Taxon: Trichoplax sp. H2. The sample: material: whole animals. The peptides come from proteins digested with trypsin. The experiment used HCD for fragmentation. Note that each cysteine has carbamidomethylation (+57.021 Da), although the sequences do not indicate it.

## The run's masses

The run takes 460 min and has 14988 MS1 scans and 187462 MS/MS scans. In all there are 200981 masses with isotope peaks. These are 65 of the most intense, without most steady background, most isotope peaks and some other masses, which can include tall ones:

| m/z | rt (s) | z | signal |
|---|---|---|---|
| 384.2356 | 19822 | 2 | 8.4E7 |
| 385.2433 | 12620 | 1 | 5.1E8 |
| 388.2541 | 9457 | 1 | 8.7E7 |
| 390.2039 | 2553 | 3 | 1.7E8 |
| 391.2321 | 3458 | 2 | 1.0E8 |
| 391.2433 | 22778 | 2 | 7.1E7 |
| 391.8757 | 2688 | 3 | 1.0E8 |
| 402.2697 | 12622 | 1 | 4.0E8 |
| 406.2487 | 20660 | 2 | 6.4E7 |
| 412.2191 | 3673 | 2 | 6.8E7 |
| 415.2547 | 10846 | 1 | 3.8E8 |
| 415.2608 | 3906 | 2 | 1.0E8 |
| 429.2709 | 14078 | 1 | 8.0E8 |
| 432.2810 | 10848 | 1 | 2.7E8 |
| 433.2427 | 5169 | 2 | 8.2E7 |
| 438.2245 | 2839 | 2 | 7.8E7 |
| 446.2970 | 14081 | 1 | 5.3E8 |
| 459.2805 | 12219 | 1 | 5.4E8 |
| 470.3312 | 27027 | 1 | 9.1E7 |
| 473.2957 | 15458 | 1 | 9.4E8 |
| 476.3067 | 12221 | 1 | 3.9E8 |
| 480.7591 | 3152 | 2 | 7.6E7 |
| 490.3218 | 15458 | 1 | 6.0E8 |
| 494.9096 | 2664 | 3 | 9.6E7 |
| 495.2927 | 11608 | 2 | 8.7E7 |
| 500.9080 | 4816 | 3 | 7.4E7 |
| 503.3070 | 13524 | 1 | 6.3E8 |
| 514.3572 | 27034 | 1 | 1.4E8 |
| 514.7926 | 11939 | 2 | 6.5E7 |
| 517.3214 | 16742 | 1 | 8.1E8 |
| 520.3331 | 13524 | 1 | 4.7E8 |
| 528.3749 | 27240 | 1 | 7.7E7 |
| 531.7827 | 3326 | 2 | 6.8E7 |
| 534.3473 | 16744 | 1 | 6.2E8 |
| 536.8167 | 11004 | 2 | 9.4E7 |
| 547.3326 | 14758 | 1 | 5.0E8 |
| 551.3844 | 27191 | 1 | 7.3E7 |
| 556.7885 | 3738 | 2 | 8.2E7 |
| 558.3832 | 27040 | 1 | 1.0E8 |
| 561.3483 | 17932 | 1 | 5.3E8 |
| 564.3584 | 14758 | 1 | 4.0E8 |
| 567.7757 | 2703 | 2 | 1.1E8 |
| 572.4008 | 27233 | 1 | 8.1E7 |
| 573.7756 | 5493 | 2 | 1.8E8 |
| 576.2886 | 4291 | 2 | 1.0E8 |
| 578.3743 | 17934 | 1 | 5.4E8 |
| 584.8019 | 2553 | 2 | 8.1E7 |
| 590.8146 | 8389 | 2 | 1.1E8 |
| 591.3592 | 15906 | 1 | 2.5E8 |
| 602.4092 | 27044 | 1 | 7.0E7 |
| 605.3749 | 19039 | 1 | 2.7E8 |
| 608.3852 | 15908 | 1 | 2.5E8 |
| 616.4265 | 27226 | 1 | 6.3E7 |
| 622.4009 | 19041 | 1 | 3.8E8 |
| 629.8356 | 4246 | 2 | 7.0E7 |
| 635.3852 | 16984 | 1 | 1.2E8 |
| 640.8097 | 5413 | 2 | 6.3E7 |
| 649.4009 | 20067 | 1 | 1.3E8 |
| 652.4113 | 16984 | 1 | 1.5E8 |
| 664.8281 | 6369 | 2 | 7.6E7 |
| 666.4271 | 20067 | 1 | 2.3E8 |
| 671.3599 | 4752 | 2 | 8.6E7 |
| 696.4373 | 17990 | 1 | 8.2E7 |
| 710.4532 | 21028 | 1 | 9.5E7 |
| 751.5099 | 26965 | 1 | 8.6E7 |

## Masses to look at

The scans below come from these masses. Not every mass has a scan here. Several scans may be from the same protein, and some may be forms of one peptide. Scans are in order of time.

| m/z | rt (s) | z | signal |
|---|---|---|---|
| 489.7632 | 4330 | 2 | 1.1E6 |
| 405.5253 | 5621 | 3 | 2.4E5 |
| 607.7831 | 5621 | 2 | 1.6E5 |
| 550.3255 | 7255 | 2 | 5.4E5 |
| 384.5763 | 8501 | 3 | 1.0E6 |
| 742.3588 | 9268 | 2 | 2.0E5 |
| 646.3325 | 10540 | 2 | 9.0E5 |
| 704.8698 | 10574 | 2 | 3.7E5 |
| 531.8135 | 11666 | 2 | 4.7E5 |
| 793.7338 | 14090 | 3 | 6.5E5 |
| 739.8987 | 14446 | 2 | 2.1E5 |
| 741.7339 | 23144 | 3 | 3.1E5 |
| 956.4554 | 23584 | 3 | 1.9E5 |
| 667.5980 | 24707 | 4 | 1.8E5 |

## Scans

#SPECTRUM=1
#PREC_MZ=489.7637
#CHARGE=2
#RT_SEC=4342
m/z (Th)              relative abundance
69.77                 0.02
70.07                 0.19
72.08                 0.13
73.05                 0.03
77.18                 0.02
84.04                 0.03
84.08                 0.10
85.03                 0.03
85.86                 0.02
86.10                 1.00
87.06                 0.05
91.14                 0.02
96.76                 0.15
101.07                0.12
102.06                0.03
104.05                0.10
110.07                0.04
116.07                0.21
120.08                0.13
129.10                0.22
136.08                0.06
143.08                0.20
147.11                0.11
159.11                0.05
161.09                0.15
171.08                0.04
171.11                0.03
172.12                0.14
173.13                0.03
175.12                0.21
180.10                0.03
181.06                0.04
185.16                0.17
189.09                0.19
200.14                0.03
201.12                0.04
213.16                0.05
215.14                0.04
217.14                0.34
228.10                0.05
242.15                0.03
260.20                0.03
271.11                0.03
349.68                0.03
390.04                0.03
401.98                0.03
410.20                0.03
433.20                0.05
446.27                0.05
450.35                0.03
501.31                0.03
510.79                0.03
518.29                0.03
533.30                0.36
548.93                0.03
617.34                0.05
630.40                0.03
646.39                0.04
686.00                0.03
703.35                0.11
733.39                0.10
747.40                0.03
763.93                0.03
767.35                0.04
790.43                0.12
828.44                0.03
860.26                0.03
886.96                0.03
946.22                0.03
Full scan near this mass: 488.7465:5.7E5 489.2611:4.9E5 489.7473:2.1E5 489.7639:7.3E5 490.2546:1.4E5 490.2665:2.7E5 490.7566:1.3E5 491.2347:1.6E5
Shortlist: {"STGSLSTLGR": 0.99}
Source protein: ERAP1-like C-terminal domain-containing protein (TRIADDRAFT_55466, B3RUZ3, Trichoplax adhaerens)
Ion assignments:
m/z 86.10: imm. L/I
m/z 533.30: y5
m/z 175.12: y1
m/z 189.09: b2
m/z 161.09: a2
m/z 790.43: y8
m/z 228.10: b3-18
m/z 446.27: y4
m/z 646.39: y6
m/z 171.08: b2-18
m/z 747.40: b8

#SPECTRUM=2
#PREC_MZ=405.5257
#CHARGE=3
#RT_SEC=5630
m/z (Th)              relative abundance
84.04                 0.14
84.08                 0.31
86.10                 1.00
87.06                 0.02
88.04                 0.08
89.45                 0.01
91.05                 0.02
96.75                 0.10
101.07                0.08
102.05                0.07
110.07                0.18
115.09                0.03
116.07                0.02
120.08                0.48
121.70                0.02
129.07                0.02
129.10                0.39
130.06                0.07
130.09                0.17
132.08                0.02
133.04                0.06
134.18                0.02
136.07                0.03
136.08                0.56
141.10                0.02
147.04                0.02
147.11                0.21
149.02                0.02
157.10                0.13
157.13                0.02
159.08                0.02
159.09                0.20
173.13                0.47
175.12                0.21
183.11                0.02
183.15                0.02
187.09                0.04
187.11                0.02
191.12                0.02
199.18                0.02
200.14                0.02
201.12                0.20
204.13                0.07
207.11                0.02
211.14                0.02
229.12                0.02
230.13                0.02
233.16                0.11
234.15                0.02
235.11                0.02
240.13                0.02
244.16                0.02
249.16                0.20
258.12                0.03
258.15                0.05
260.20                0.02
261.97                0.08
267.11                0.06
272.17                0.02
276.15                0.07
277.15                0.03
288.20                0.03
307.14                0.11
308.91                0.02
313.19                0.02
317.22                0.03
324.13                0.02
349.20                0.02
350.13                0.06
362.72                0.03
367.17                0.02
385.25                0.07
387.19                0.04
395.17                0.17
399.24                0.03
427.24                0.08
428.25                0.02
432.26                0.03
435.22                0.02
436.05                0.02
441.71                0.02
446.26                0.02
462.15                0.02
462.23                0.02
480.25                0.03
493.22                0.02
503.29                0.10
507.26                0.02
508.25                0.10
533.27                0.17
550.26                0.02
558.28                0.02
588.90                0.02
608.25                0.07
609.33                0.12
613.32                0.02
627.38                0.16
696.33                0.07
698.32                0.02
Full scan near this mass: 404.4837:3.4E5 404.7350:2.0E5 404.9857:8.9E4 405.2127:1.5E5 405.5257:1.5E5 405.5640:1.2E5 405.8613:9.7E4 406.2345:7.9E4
Shortlist: {"HEGAIVDWCK": 0.99}
Source protein: ERAP1-like C-terminal domain-containing protein (TRIADDRAFT_55466, B3RUZ3, Trichoplax adhaerens)
Ion assignments:
m/z 86.10: imm. L/I
m/z 129.10: y1-18
m/z 84.08: imm. K-17
m/z 147.11: y1
m/z 159.09: imm. W
m/z 110.07: imm. H
m/z 395.17: b4
m/z 130.09: y1-17
m/z 84.04: imm. E-18
m/z 307.14: y2
m/z 508.25: b5
m/z 88.04: imm. D
m/z 102.05: imm. E
m/z 608.25: y4
m/z 267.11: b2
m/z 133.04: imm. C(cam)
m/z 480.25: a5
m/z 324.13: b3
m/z 493.22: y3

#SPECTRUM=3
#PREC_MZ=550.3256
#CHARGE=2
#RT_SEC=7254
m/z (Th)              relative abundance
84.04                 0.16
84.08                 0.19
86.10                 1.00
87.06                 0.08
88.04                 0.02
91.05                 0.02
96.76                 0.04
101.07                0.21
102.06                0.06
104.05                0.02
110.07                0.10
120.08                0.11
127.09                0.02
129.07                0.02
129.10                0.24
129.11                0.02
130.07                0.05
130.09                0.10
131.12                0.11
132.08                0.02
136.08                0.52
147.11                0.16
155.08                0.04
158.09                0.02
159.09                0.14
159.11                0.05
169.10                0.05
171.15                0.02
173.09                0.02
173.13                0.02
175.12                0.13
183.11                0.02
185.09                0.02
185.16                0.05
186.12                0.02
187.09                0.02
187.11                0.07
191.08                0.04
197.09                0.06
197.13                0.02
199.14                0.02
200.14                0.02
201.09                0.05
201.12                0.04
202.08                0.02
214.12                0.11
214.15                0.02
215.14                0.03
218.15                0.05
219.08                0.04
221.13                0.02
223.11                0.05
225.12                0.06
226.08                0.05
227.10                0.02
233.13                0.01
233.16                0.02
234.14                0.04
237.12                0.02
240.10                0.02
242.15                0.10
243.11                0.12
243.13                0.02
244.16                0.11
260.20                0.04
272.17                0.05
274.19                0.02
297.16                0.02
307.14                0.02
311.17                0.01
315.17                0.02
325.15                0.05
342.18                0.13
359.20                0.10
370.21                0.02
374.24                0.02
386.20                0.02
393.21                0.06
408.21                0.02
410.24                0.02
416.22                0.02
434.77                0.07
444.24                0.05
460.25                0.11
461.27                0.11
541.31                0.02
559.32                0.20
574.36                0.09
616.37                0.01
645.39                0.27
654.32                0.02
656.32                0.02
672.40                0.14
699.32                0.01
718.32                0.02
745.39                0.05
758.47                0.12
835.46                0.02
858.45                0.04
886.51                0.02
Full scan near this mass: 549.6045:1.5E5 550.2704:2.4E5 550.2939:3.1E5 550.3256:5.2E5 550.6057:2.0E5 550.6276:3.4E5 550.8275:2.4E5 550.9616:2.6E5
Shortlist: {"VNQLAISNIK": 0.99}
Source protein: MHD domain-containing protein (TRIADDRAFT_21237, B3RNL1, Trichoplax adhaerens)
Ion assignments:
m/z 86.10: imm. L/I
m/z 645.39: y6
m/z 129.10: y1-18
m/z 101.07: imm. Q
m/z 84.08: imm. K-17
m/z 147.11: y1
m/z 84.04: imm. Q-17
m/z 342.18: b3
m/z 758.47: y7
m/z 214.12: b2
m/z 461.27: y4
m/z 130.09: y1-17
m/z 574.36: y5
m/z 87.06: imm. N
m/z 434.77: y8-18^2+
m/z 197.09: b2-17
m/z 444.24: y4-17
m/z 325.15: b3-17
m/z 260.20: y2
m/z 315.17: int ISN
m/z 297.16: int ISN-18
m/z 374.24: y3
m/z 386.20: int AISN
m/z 186.12: a2
Probably co-isolated: IQQQTNTYIVTPSR (3+), giving y1 175.12, b2 242.15, y3 359.20, b3 370.21, y4 460.25, y5 559.32, y6 672.40

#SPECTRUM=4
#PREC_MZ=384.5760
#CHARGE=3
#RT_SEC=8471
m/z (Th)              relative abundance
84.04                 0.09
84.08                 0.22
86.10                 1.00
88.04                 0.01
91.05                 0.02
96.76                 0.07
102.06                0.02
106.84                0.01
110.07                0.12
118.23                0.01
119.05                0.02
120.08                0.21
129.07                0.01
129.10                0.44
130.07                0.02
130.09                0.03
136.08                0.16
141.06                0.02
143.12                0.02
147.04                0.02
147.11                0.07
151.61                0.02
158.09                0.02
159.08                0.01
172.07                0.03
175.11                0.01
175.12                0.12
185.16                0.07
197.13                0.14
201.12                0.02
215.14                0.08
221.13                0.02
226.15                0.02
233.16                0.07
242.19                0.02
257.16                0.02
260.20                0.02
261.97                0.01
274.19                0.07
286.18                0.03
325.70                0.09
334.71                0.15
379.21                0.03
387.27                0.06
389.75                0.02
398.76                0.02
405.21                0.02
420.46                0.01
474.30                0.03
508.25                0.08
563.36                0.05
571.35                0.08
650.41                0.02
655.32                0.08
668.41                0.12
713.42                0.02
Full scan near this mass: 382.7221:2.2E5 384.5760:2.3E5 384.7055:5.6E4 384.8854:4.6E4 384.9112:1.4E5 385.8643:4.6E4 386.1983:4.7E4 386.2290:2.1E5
Shortlist: {"ELIKPPSIVR": 0.99}
Source protein: MHD domain-containing protein (TRIADDRAFT_21237, B3RNL1, Trichoplax adhaerens)
Ion assignments:
m/z 86.10: imm. L/I
m/z 84.08: imm. K-17
m/z 334.71: y6^2+
m/z 668.41: y6
m/z 175.12: y1
m/z 325.70: y6-18^2+
m/z 84.04: imm. E-18
m/z 571.35: y5
m/z 215.14: a2
m/z 274.19: y2
m/z 387.27: y3
m/z 563.36: b5-18
m/z 286.18: y5^2+
m/z 474.30: y4
m/z 242.19: int IK
m/z 158.09: y1-17
m/z 389.75: y7-18^2+
m/z 102.06: a1
m/z 398.76: y7^2+
m/z 650.41: y6-18
m/z 257.16: y2-17
m/z 201.12: int SI
m/z 226.15: int KP

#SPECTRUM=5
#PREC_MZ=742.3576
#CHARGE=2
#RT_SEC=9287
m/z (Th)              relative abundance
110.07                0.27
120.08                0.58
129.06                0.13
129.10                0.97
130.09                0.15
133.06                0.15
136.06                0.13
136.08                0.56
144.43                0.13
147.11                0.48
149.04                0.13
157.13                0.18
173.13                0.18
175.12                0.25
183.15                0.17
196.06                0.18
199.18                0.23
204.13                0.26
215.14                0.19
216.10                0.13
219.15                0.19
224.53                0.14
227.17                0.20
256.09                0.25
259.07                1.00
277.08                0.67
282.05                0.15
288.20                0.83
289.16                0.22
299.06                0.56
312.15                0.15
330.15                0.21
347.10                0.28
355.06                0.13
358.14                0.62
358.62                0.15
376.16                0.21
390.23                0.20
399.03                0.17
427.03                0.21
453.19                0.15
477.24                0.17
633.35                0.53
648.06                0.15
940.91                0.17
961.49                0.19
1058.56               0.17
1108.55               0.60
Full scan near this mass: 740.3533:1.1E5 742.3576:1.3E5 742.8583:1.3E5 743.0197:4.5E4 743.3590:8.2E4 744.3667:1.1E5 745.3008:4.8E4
Shortlist: {"EM[+15.9949]VFDNVAATSVGK": 0.99}
Source protein: ERAP1-like C-terminal domain-containing protein (TRIADDRAFT_55466, B3RUZ3, Trichoplax adhaerens)
Ion assignments:
m/z 259.07: b2-18
m/z 129.10: y1-18
m/z 277.08: b2
m/z 358.14: b3-18
m/z 1108.55: y11
m/z 120.08: imm. F
m/z 633.35: y7
m/z 147.11: y1
m/z 204.13: y2
m/z 376.16: b3
m/z 390.23: y4
m/z 961.49: y10
m/z 312.15: b3-64
m/z 130.09: y1-17

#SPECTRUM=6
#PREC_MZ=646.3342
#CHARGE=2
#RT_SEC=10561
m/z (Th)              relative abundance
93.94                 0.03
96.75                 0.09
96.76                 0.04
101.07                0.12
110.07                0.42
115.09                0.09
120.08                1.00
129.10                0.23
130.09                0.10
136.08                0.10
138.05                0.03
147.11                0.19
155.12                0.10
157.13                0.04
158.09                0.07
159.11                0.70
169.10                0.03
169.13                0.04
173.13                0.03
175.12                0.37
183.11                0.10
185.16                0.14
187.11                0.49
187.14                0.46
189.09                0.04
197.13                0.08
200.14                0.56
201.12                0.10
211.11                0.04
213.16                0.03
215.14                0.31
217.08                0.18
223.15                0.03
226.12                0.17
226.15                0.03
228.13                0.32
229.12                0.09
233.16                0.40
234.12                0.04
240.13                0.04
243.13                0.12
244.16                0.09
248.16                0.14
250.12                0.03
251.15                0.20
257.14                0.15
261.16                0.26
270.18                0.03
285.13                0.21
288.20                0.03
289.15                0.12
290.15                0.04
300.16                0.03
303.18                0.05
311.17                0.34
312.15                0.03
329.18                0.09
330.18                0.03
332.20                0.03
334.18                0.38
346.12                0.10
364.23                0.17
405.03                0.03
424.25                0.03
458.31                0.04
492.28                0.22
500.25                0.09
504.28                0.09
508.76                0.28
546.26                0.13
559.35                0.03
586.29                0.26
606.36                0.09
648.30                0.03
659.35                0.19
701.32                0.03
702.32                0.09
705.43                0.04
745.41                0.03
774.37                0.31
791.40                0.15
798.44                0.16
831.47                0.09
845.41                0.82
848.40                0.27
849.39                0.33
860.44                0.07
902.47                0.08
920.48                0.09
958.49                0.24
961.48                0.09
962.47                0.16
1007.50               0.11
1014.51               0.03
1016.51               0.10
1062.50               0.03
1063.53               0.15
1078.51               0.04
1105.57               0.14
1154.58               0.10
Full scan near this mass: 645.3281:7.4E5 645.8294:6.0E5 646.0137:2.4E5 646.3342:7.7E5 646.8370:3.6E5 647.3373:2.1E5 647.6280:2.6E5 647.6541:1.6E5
Shortlist: {"SVFLADINQER": 0.99}
Source protein: Palmitoyl-protein thioesterase 1 (TRIADDRAFT_25162, B3RYS4, Trichoplax adhaerens)
Ion assignments:
m/z 120.08: imm. F
m/z 845.41: y7
m/z 159.11: a2
m/z 187.11: b2
m/z 334.18: b3
m/z 175.12: y1
m/z 774.37: y6
m/z 958.49: y8
m/z 659.35: y5
m/z 1105.57: y9
m/z 546.26: y4
m/z 101.07: imm. Q
m/z 860.44: b8
m/z 158.09: y1-17
m/z 332.20: int FLA
m/z 330.18: y5^2+
m/z 300.16: int LAD
m/z 169.10: b2-18
Probably co-isolated: LHIIEVGSAPQGNQPFTK (3+), giving y1 147.11, y2 248.16, b2 251.15, b3 364.23, y4 492.28, b5 606.36, b6 705.43, y7 791.40, y9 1016.51

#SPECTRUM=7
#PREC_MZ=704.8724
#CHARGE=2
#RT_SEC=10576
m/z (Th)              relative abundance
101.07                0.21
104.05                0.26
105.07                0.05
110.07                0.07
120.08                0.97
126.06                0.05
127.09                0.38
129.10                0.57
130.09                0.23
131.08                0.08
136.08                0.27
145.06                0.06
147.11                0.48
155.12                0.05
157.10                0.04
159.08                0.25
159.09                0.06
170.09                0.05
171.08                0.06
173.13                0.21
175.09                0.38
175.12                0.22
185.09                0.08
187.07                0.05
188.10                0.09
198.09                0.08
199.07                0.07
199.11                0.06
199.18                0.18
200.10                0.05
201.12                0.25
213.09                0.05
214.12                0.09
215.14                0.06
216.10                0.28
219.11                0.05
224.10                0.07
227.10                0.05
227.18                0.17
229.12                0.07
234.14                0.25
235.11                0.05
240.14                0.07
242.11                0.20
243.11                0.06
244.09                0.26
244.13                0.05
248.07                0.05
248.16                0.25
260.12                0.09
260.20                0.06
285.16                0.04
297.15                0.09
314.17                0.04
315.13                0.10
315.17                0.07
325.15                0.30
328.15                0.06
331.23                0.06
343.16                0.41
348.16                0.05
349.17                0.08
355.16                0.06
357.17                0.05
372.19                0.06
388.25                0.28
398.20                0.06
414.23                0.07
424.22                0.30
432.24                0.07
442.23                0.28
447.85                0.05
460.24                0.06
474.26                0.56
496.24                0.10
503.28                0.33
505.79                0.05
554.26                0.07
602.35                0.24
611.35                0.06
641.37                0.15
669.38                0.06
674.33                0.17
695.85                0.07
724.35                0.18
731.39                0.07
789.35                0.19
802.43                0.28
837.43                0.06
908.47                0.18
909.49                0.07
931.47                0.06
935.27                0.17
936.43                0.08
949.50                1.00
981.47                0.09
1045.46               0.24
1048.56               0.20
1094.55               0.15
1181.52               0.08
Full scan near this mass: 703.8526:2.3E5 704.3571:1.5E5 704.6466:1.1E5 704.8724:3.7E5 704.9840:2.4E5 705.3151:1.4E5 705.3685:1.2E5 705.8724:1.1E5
Shortlist: {"TGTTVFAEVN[+0.9840]GAIK": 0.99}
Source protein: MHD domain-containing protein (TRIADDRAFT_21237, B3RNL1, Trichoplax adhaerens)
Ion assignments:
m/z 949.50: y9
m/z 120.08: imm. F
m/z 129.10: y1-18
m/z 147.11: y1
m/z 343.16: b4-18
m/z 503.28: y5
m/z 442.23: b5-18
m/z 388.25: y4
m/z 802.43: y8
m/z 244.09: int N[+0.9840]GA
m/z 159.08: b2
m/z 602.35: y6
m/z 130.09: y1-17
m/z 1048.56: y10
m/z 242.11: b3-18
m/z 260.12: b3
m/z 131.08: a2
m/z 432.24: a5
m/z 731.39: y7
m/z 260.20: y2
m/z 331.23: y3
m/z 460.24: b5
m/z 348.16: int FAE

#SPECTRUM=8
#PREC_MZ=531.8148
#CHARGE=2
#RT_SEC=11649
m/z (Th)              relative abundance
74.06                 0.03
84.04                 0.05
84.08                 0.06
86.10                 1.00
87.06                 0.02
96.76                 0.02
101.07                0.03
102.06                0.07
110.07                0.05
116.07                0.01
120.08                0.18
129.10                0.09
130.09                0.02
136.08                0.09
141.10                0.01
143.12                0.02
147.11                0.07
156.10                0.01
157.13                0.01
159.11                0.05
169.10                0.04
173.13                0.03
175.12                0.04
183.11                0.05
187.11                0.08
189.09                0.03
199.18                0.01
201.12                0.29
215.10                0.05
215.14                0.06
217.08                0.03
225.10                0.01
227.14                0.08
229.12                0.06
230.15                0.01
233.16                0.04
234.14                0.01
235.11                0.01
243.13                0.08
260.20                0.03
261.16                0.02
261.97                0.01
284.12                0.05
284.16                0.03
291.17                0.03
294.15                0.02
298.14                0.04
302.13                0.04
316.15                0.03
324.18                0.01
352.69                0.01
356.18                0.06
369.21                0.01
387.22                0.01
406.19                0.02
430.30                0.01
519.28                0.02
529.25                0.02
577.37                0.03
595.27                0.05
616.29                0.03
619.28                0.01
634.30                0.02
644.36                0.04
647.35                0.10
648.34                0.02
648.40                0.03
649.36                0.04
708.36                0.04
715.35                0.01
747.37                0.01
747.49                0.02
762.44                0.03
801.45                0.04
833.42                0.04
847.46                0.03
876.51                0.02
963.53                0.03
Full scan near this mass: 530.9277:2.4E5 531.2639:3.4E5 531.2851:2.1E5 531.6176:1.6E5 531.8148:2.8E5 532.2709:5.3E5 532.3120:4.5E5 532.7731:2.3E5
Shortlist: {"VSEVAFGIIK": 0.99}
Source protein: BTB domain-containing protein (TRIADDRAFT_58027, B3S2H5, Trichoplax adhaerens)
Ion assignments:
m/z 86.10: imm. L/I
m/z 201.12: int EV-28
m/z 120.08: imm. F
m/z 129.10: y1-18
m/z 187.11: b2
m/z 147.11: y1
m/z 102.06: imm. E
m/z 229.12: int EV
m/z 84.08: imm. K-17
m/z 159.11: a2
m/z 84.04: imm. E-18
m/z 169.10: b2-18
m/z 298.14: b3-18
m/z 648.40: y6
m/z 189.09: int SE-28
m/z 260.20: y2
m/z 963.53: y9
m/z 316.15: b3
m/z 217.08: int SE
m/z 577.37: y5
m/z 876.51: y8
m/z 130.09: y1-17
m/z 747.49: y7
m/z 430.30: y4

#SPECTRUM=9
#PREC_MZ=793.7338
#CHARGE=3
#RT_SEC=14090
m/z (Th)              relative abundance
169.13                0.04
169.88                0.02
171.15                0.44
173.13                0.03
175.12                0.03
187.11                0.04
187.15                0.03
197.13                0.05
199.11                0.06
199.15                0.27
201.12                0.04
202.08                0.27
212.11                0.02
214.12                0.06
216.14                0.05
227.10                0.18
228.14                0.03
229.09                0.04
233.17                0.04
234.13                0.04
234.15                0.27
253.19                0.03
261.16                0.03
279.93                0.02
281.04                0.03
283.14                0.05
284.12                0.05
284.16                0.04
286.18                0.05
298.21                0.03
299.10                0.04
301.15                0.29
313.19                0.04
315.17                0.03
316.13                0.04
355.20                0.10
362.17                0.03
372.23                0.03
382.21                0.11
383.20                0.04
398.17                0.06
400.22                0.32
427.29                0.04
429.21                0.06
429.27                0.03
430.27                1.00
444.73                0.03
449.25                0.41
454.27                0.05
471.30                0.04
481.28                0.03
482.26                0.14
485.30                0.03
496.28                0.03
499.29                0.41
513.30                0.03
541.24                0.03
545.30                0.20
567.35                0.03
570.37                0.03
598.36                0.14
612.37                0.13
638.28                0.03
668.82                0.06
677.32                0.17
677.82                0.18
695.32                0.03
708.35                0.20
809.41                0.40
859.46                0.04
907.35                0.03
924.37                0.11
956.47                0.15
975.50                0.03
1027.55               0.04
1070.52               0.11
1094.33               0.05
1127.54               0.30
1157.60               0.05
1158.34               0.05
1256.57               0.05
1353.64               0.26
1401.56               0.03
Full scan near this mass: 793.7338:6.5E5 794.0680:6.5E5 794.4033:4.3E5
Shortlist: {"VVSNVVLSNNPEGNFTYDPVSK": 0.99}
Source protein: MHD domain-containing protein (TRIADDRAFT_21237, B3RNL1, Trichoplax adhaerens)
Ion assignments:
m/z 430.27: y4
m/z 171.15: a2
m/z 499.29: b5
m/z 809.41: y7
m/z 400.22: b4
m/z 1127.54: y10
m/z 301.15: int VSN
m/z 202.08: int SN
m/z 199.15: b2
m/z 234.15: y2
m/z 1353.64: y12
m/z 545.30: y5
m/z 708.35: y6
m/z 677.82: y12^2+ iso1
m/z 227.10: int PE
m/z 677.32: y12^2+
m/z 956.47: y8
m/z 598.36: b6
m/z 482.26: b5-17
m/z 1070.52: y9
m/z 382.21: b4-18
m/z 398.17: int NPEG
m/z 429.21: int LSNN
m/z 199.11: int PE-28
m/z 214.12: int NV
m/z 668.82: y12-17^2+
m/z 1256.57: y11
m/z 216.14: y2-18
m/z 283.14: int VSN-18
m/z 284.12: int PEG
m/z 197.13: int PV
m/z 286.18: b3
m/z 201.12: int LS
m/z 313.19: int NVV
m/z 316.13: int SNN
m/z 187.11: int VS
m/z 169.13: int PV-28
m/z 471.30: a5
m/z 284.16: int PVS
m/z 372.23: a4
m/z 173.13: int LS-28
m/z 315.17: int LSN
m/z 481.28: b5-18
m/z 570.37: a6
m/z 212.11: int NP

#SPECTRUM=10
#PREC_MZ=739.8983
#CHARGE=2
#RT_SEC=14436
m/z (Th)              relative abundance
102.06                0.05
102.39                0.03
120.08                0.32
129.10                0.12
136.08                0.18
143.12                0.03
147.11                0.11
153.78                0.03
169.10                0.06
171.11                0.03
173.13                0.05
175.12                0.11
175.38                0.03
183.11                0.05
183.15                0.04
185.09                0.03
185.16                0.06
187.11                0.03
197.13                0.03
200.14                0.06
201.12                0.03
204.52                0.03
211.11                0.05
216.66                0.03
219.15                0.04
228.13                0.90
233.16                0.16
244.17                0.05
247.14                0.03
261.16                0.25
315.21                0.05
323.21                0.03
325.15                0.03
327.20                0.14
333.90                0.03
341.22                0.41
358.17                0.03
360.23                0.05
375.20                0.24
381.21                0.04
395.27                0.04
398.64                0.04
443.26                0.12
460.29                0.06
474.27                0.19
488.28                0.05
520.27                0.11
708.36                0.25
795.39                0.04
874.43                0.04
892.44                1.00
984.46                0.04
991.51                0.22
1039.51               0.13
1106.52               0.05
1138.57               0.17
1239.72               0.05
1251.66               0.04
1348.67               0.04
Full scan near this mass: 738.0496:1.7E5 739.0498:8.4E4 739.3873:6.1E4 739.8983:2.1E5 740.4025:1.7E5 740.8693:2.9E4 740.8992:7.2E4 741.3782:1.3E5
Shortlist: unassigned

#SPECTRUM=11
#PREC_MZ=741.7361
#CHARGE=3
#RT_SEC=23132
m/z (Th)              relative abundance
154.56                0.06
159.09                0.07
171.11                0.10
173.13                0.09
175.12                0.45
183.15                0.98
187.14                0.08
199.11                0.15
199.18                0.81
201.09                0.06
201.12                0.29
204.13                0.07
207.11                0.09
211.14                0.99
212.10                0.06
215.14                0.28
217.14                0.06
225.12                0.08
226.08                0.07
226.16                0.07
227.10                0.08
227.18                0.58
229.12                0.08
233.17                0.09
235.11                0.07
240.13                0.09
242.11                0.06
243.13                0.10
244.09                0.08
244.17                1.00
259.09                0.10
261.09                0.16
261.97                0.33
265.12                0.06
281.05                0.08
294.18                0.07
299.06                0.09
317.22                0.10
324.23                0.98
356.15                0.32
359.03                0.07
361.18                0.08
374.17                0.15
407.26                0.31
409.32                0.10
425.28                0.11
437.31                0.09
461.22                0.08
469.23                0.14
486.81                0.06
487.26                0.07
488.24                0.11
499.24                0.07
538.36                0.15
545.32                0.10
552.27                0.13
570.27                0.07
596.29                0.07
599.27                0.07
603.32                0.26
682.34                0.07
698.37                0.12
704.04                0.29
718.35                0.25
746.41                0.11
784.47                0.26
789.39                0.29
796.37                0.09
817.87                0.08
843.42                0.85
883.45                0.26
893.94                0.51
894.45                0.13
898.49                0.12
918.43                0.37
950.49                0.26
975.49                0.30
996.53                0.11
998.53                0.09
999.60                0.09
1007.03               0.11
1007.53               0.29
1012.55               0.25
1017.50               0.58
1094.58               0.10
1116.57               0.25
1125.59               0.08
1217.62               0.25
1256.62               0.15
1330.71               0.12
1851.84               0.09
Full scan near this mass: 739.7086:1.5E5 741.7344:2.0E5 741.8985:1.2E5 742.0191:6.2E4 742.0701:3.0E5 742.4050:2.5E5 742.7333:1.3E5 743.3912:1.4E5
Shortlist: {"LPLLTPEELTVVEADNKADR": 0.99}
Source protein: BTB domain-containing protein (TRIADDRAFT_58027, B3S2H5, Trichoplax adhaerens)
Ion assignments:
m/z 211.14: b2
m/z 324.23: b3
m/z 183.15: a2
m/z 843.42: y15^2+
m/z 199.18: int LL-28
m/z 227.18: int LL
m/z 1017.50: y9
m/z 893.94: y16^2+
m/z 175.12: y1
m/z 918.43: y8
m/z 356.15: int PEE
m/z 704.04: y19^3+
m/z 201.12: int TV
m/z 789.39: y7
m/z 215.14: int LT
m/z 950.49: y17^2+
m/z 603.32: y5
m/z 718.35: y6
m/z 1116.57: y10
m/z 1217.62: y11
m/z 199.11: int TP
m/z 538.36: b5
m/z 469.23: int PEEL
m/z 1330.71: y12
m/z 425.28: int PLLT
m/z 1007.03: y18^2+
m/z 243.13: int EL
m/z 259.09: int EE
m/z 409.32: a4
m/z 171.11: int TP-28
m/z 437.31: b4
m/z 998.53: y18-17^2+
m/z 173.13: int TV-28
m/z 361.18: y3
m/z 227.10: int PE
m/z 229.12: int VE
m/z 225.12: int EL-18
m/z 187.14: int LT-28
m/z 570.27: int PEELT
m/z 201.09: int EA

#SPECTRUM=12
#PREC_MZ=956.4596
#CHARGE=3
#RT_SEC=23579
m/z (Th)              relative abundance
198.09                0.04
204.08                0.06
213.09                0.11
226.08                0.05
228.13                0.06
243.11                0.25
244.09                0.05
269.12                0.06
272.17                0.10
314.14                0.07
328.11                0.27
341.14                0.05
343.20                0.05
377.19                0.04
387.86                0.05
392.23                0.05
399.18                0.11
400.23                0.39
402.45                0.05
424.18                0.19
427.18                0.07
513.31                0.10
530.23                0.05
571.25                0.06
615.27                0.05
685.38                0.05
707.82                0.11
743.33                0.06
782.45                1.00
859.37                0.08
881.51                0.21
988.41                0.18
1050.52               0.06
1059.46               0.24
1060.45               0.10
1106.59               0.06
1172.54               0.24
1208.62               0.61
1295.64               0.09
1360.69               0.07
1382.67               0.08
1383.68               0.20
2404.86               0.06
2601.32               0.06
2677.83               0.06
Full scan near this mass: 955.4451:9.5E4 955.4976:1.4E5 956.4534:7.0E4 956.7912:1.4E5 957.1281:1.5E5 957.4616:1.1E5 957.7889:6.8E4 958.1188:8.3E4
Shortlist: {"SVCDHFLEALNQASSPDDVPTAIGAPR": 0.99}
Source protein: MHD domain-containing protein (TRIADDRAFT_21237, B3RNL1, Trichoplax adhaerens)
Ion assignments:
m/z 782.45: y8
m/z 1208.62: y12
m/z 400.23: y4
m/z 328.11: int PDD
m/z 243.11: int NQ
m/z 1059.46: b9
m/z 1172.54: b10
m/z 881.51: y9
m/z 988.41: b8
m/z 213.09: int PD
m/z 707.82: b12^2+
m/z 513.31: y5
m/z 272.17: y2
m/z 1295.64: y13
m/z 859.37: b7
m/z 1382.67: y14
m/z 314.14: int NQA
m/z 427.18: int PDDV
m/z 228.13: int LN
m/z 743.33: b13^2+
m/z 530.23: b9^2+
m/z 685.38: y7
m/z 343.20: y3

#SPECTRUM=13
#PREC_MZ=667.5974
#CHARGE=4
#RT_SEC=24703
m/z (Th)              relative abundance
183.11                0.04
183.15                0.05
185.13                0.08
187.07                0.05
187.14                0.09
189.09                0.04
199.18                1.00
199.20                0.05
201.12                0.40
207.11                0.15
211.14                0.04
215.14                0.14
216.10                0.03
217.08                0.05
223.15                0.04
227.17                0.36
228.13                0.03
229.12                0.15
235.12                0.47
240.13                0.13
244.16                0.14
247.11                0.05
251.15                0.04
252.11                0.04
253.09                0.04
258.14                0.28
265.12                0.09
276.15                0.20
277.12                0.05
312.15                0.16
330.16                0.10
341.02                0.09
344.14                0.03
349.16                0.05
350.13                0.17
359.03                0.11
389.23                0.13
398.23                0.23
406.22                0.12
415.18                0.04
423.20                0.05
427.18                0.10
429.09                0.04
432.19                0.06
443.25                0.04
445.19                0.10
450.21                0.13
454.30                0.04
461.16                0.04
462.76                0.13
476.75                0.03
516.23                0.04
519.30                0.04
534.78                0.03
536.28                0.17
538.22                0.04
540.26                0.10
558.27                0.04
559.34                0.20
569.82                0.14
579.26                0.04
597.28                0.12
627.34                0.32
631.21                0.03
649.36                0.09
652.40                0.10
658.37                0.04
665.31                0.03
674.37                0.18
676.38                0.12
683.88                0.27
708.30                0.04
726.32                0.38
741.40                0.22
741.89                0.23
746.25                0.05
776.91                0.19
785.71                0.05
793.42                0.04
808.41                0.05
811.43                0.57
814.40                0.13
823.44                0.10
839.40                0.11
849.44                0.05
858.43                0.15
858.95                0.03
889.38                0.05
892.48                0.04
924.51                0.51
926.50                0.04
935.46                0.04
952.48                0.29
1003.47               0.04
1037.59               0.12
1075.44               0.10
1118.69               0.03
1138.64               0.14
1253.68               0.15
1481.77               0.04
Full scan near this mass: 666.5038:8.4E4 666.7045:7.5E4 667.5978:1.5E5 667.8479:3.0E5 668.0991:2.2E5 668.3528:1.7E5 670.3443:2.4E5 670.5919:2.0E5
Shortlist: {"ILPHNTFEYADIDTIIHDGLIEK": 0.99}
Source protein: Uncharacterized protein (TRIADDRAFT_52268, B3RM82, Trichoplax adhaerens)
Ion assignments:
m/z 199.18: a2
m/z 811.43: y7
m/z 924.51: y8
m/z 235.12: int PH
m/z 201.12: int DI-28
m/z 726.32: int PHNTFE
m/z 227.17: b2
m/z 627.34: y11^2+
m/z 952.48: b8
m/z 258.14: y2-18
m/z 683.88: y12^2+
m/z 741.89: y13^2+ iso1
m/z 741.40: y13^2+
m/z 559.34: y5
m/z 276.15: y2
m/z 776.91: y14^2+
m/z 674.37: y6
m/z 350.13: int YAD
m/z 312.15: int IDT-18
m/z 858.43: y15^2+
m/z 1253.68: y11
m/z 229.12: int DI
m/z 1138.64: y10
m/z 569.82: y10^2+
m/z 215.14: int TI
m/z 450.21: int PHNT
m/z 462.76: y8^2+
m/z 389.23: y3
m/z 814.40: y21^3+
m/z 1037.59: y9
m/z 406.22: y7^2+
m/z 676.38: b6
m/z 597.28: int PHNTF
m/z 445.19: int DIDT
m/z 823.44: b7
m/z 330.16: int IDT
m/z 187.14: int TI-28
m/z 849.44: y15-18^2+
m/z 349.16: int PHN
m/z 183.15: int LP-28
m/z 277.12: int FE
m/z 217.08: int DT
m/z 187.07: int AD
m/z 423.20: int IHDG
m/z 519.30: y9^2+
m/z 658.37: b6-18
m/z 252.11: int HN
m/z 793.42: y7-18
m/z 443.25: int IDTI
m/z 1481.77: y13
m/z 935.46: b8-17
m/z 415.18: int ADID
m/z 189.09: int DT-28
m/z 251.15: int IH
m/z 223.15: int IH-28
m/z 253.09: int HD
m/z 211.14: int LP
m/z 558.27: b9^2+
m/z 216.10: int NT
m/z 344.14: int DID
m/z 476.75: b8^2+

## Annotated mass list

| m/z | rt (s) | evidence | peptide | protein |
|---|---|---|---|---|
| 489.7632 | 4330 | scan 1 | STGSLSTLGR | ERAP1-like C-terminal domain-containing protein (B3RUZ3) |
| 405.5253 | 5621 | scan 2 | HEGAIVDWCK | ERAP1-like C-terminal domain-containing protein (B3RUZ3) |
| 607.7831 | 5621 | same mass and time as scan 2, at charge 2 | HEGAIVDWCK | ERAP1-like C-terminal domain-containing protein (B3RUZ3) |
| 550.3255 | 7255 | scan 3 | VNQLAISNIK | MHD domain-containing protein (B3RNL1) |
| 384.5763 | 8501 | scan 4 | ELIKPPSIVR | MHD domain-containing protein (B3RNL1) |
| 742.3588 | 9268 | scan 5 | EM[+15.9949]VFDNVAATSVGK | ERAP1-like C-terminal domain-containing protein (B3RUZ3) |
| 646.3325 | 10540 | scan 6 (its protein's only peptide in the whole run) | SVFLADINQER | Palmitoyl-protein thioesterase 1 (B3RYS4) (rests on one peptide) |
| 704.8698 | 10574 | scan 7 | TGTTVFAEVN[+0.9840]GAIK | MHD domain-containing protein (B3RNL1) |
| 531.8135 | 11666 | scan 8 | VSEVAFGIIK | BTB domain-containing protein (B3S2H5) |
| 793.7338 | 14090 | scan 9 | VVSNVVLSNNPEGNFTYDPVSK | MHD domain-containing protein (B3RNL1) |
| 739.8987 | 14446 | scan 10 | unknown | - |
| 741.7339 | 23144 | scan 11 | LPLLTPEELTVVEADNKADR | BTB domain-containing protein (B3S2H5) |
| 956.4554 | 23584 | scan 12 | SVCDHFLEALNQASSPDDVPTAIGAPR | MHD domain-containing protein (B3RNL1) |
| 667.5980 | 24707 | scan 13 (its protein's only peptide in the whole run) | ILPHNTFEYADIDTIIHDGLIEK | Uncharacterized protein (B3RM82) (rests on one peptide) |

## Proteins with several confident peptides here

- Scans 1, 2 and 5: 3 peptides of ERAP1-like C-terminal domain-containing protein (TRIADDRAFT_55466, B3RUZ3, Trichoplax adhaerens). These scans cover residues 57-70, 90-99 and 148-157 of its 172 residues.
- Scans 3, 4, 7, 9 and 12: 5 peptides of MHD domain-containing protein (TRIADDRAFT_21237, B3RNL1, Trichoplax adhaerens). These scans cover residues 27-53, 132-141, 194-207, 315-336 and 378-387 of its 417 residues.
- Scans 8 and 11: 2 peptides of BTB domain-containing protein (TRIADDRAFT_58027, B3S2H5, Trichoplax adhaerens). These scans cover residues 220-229 and 233-252 of its 291 residues.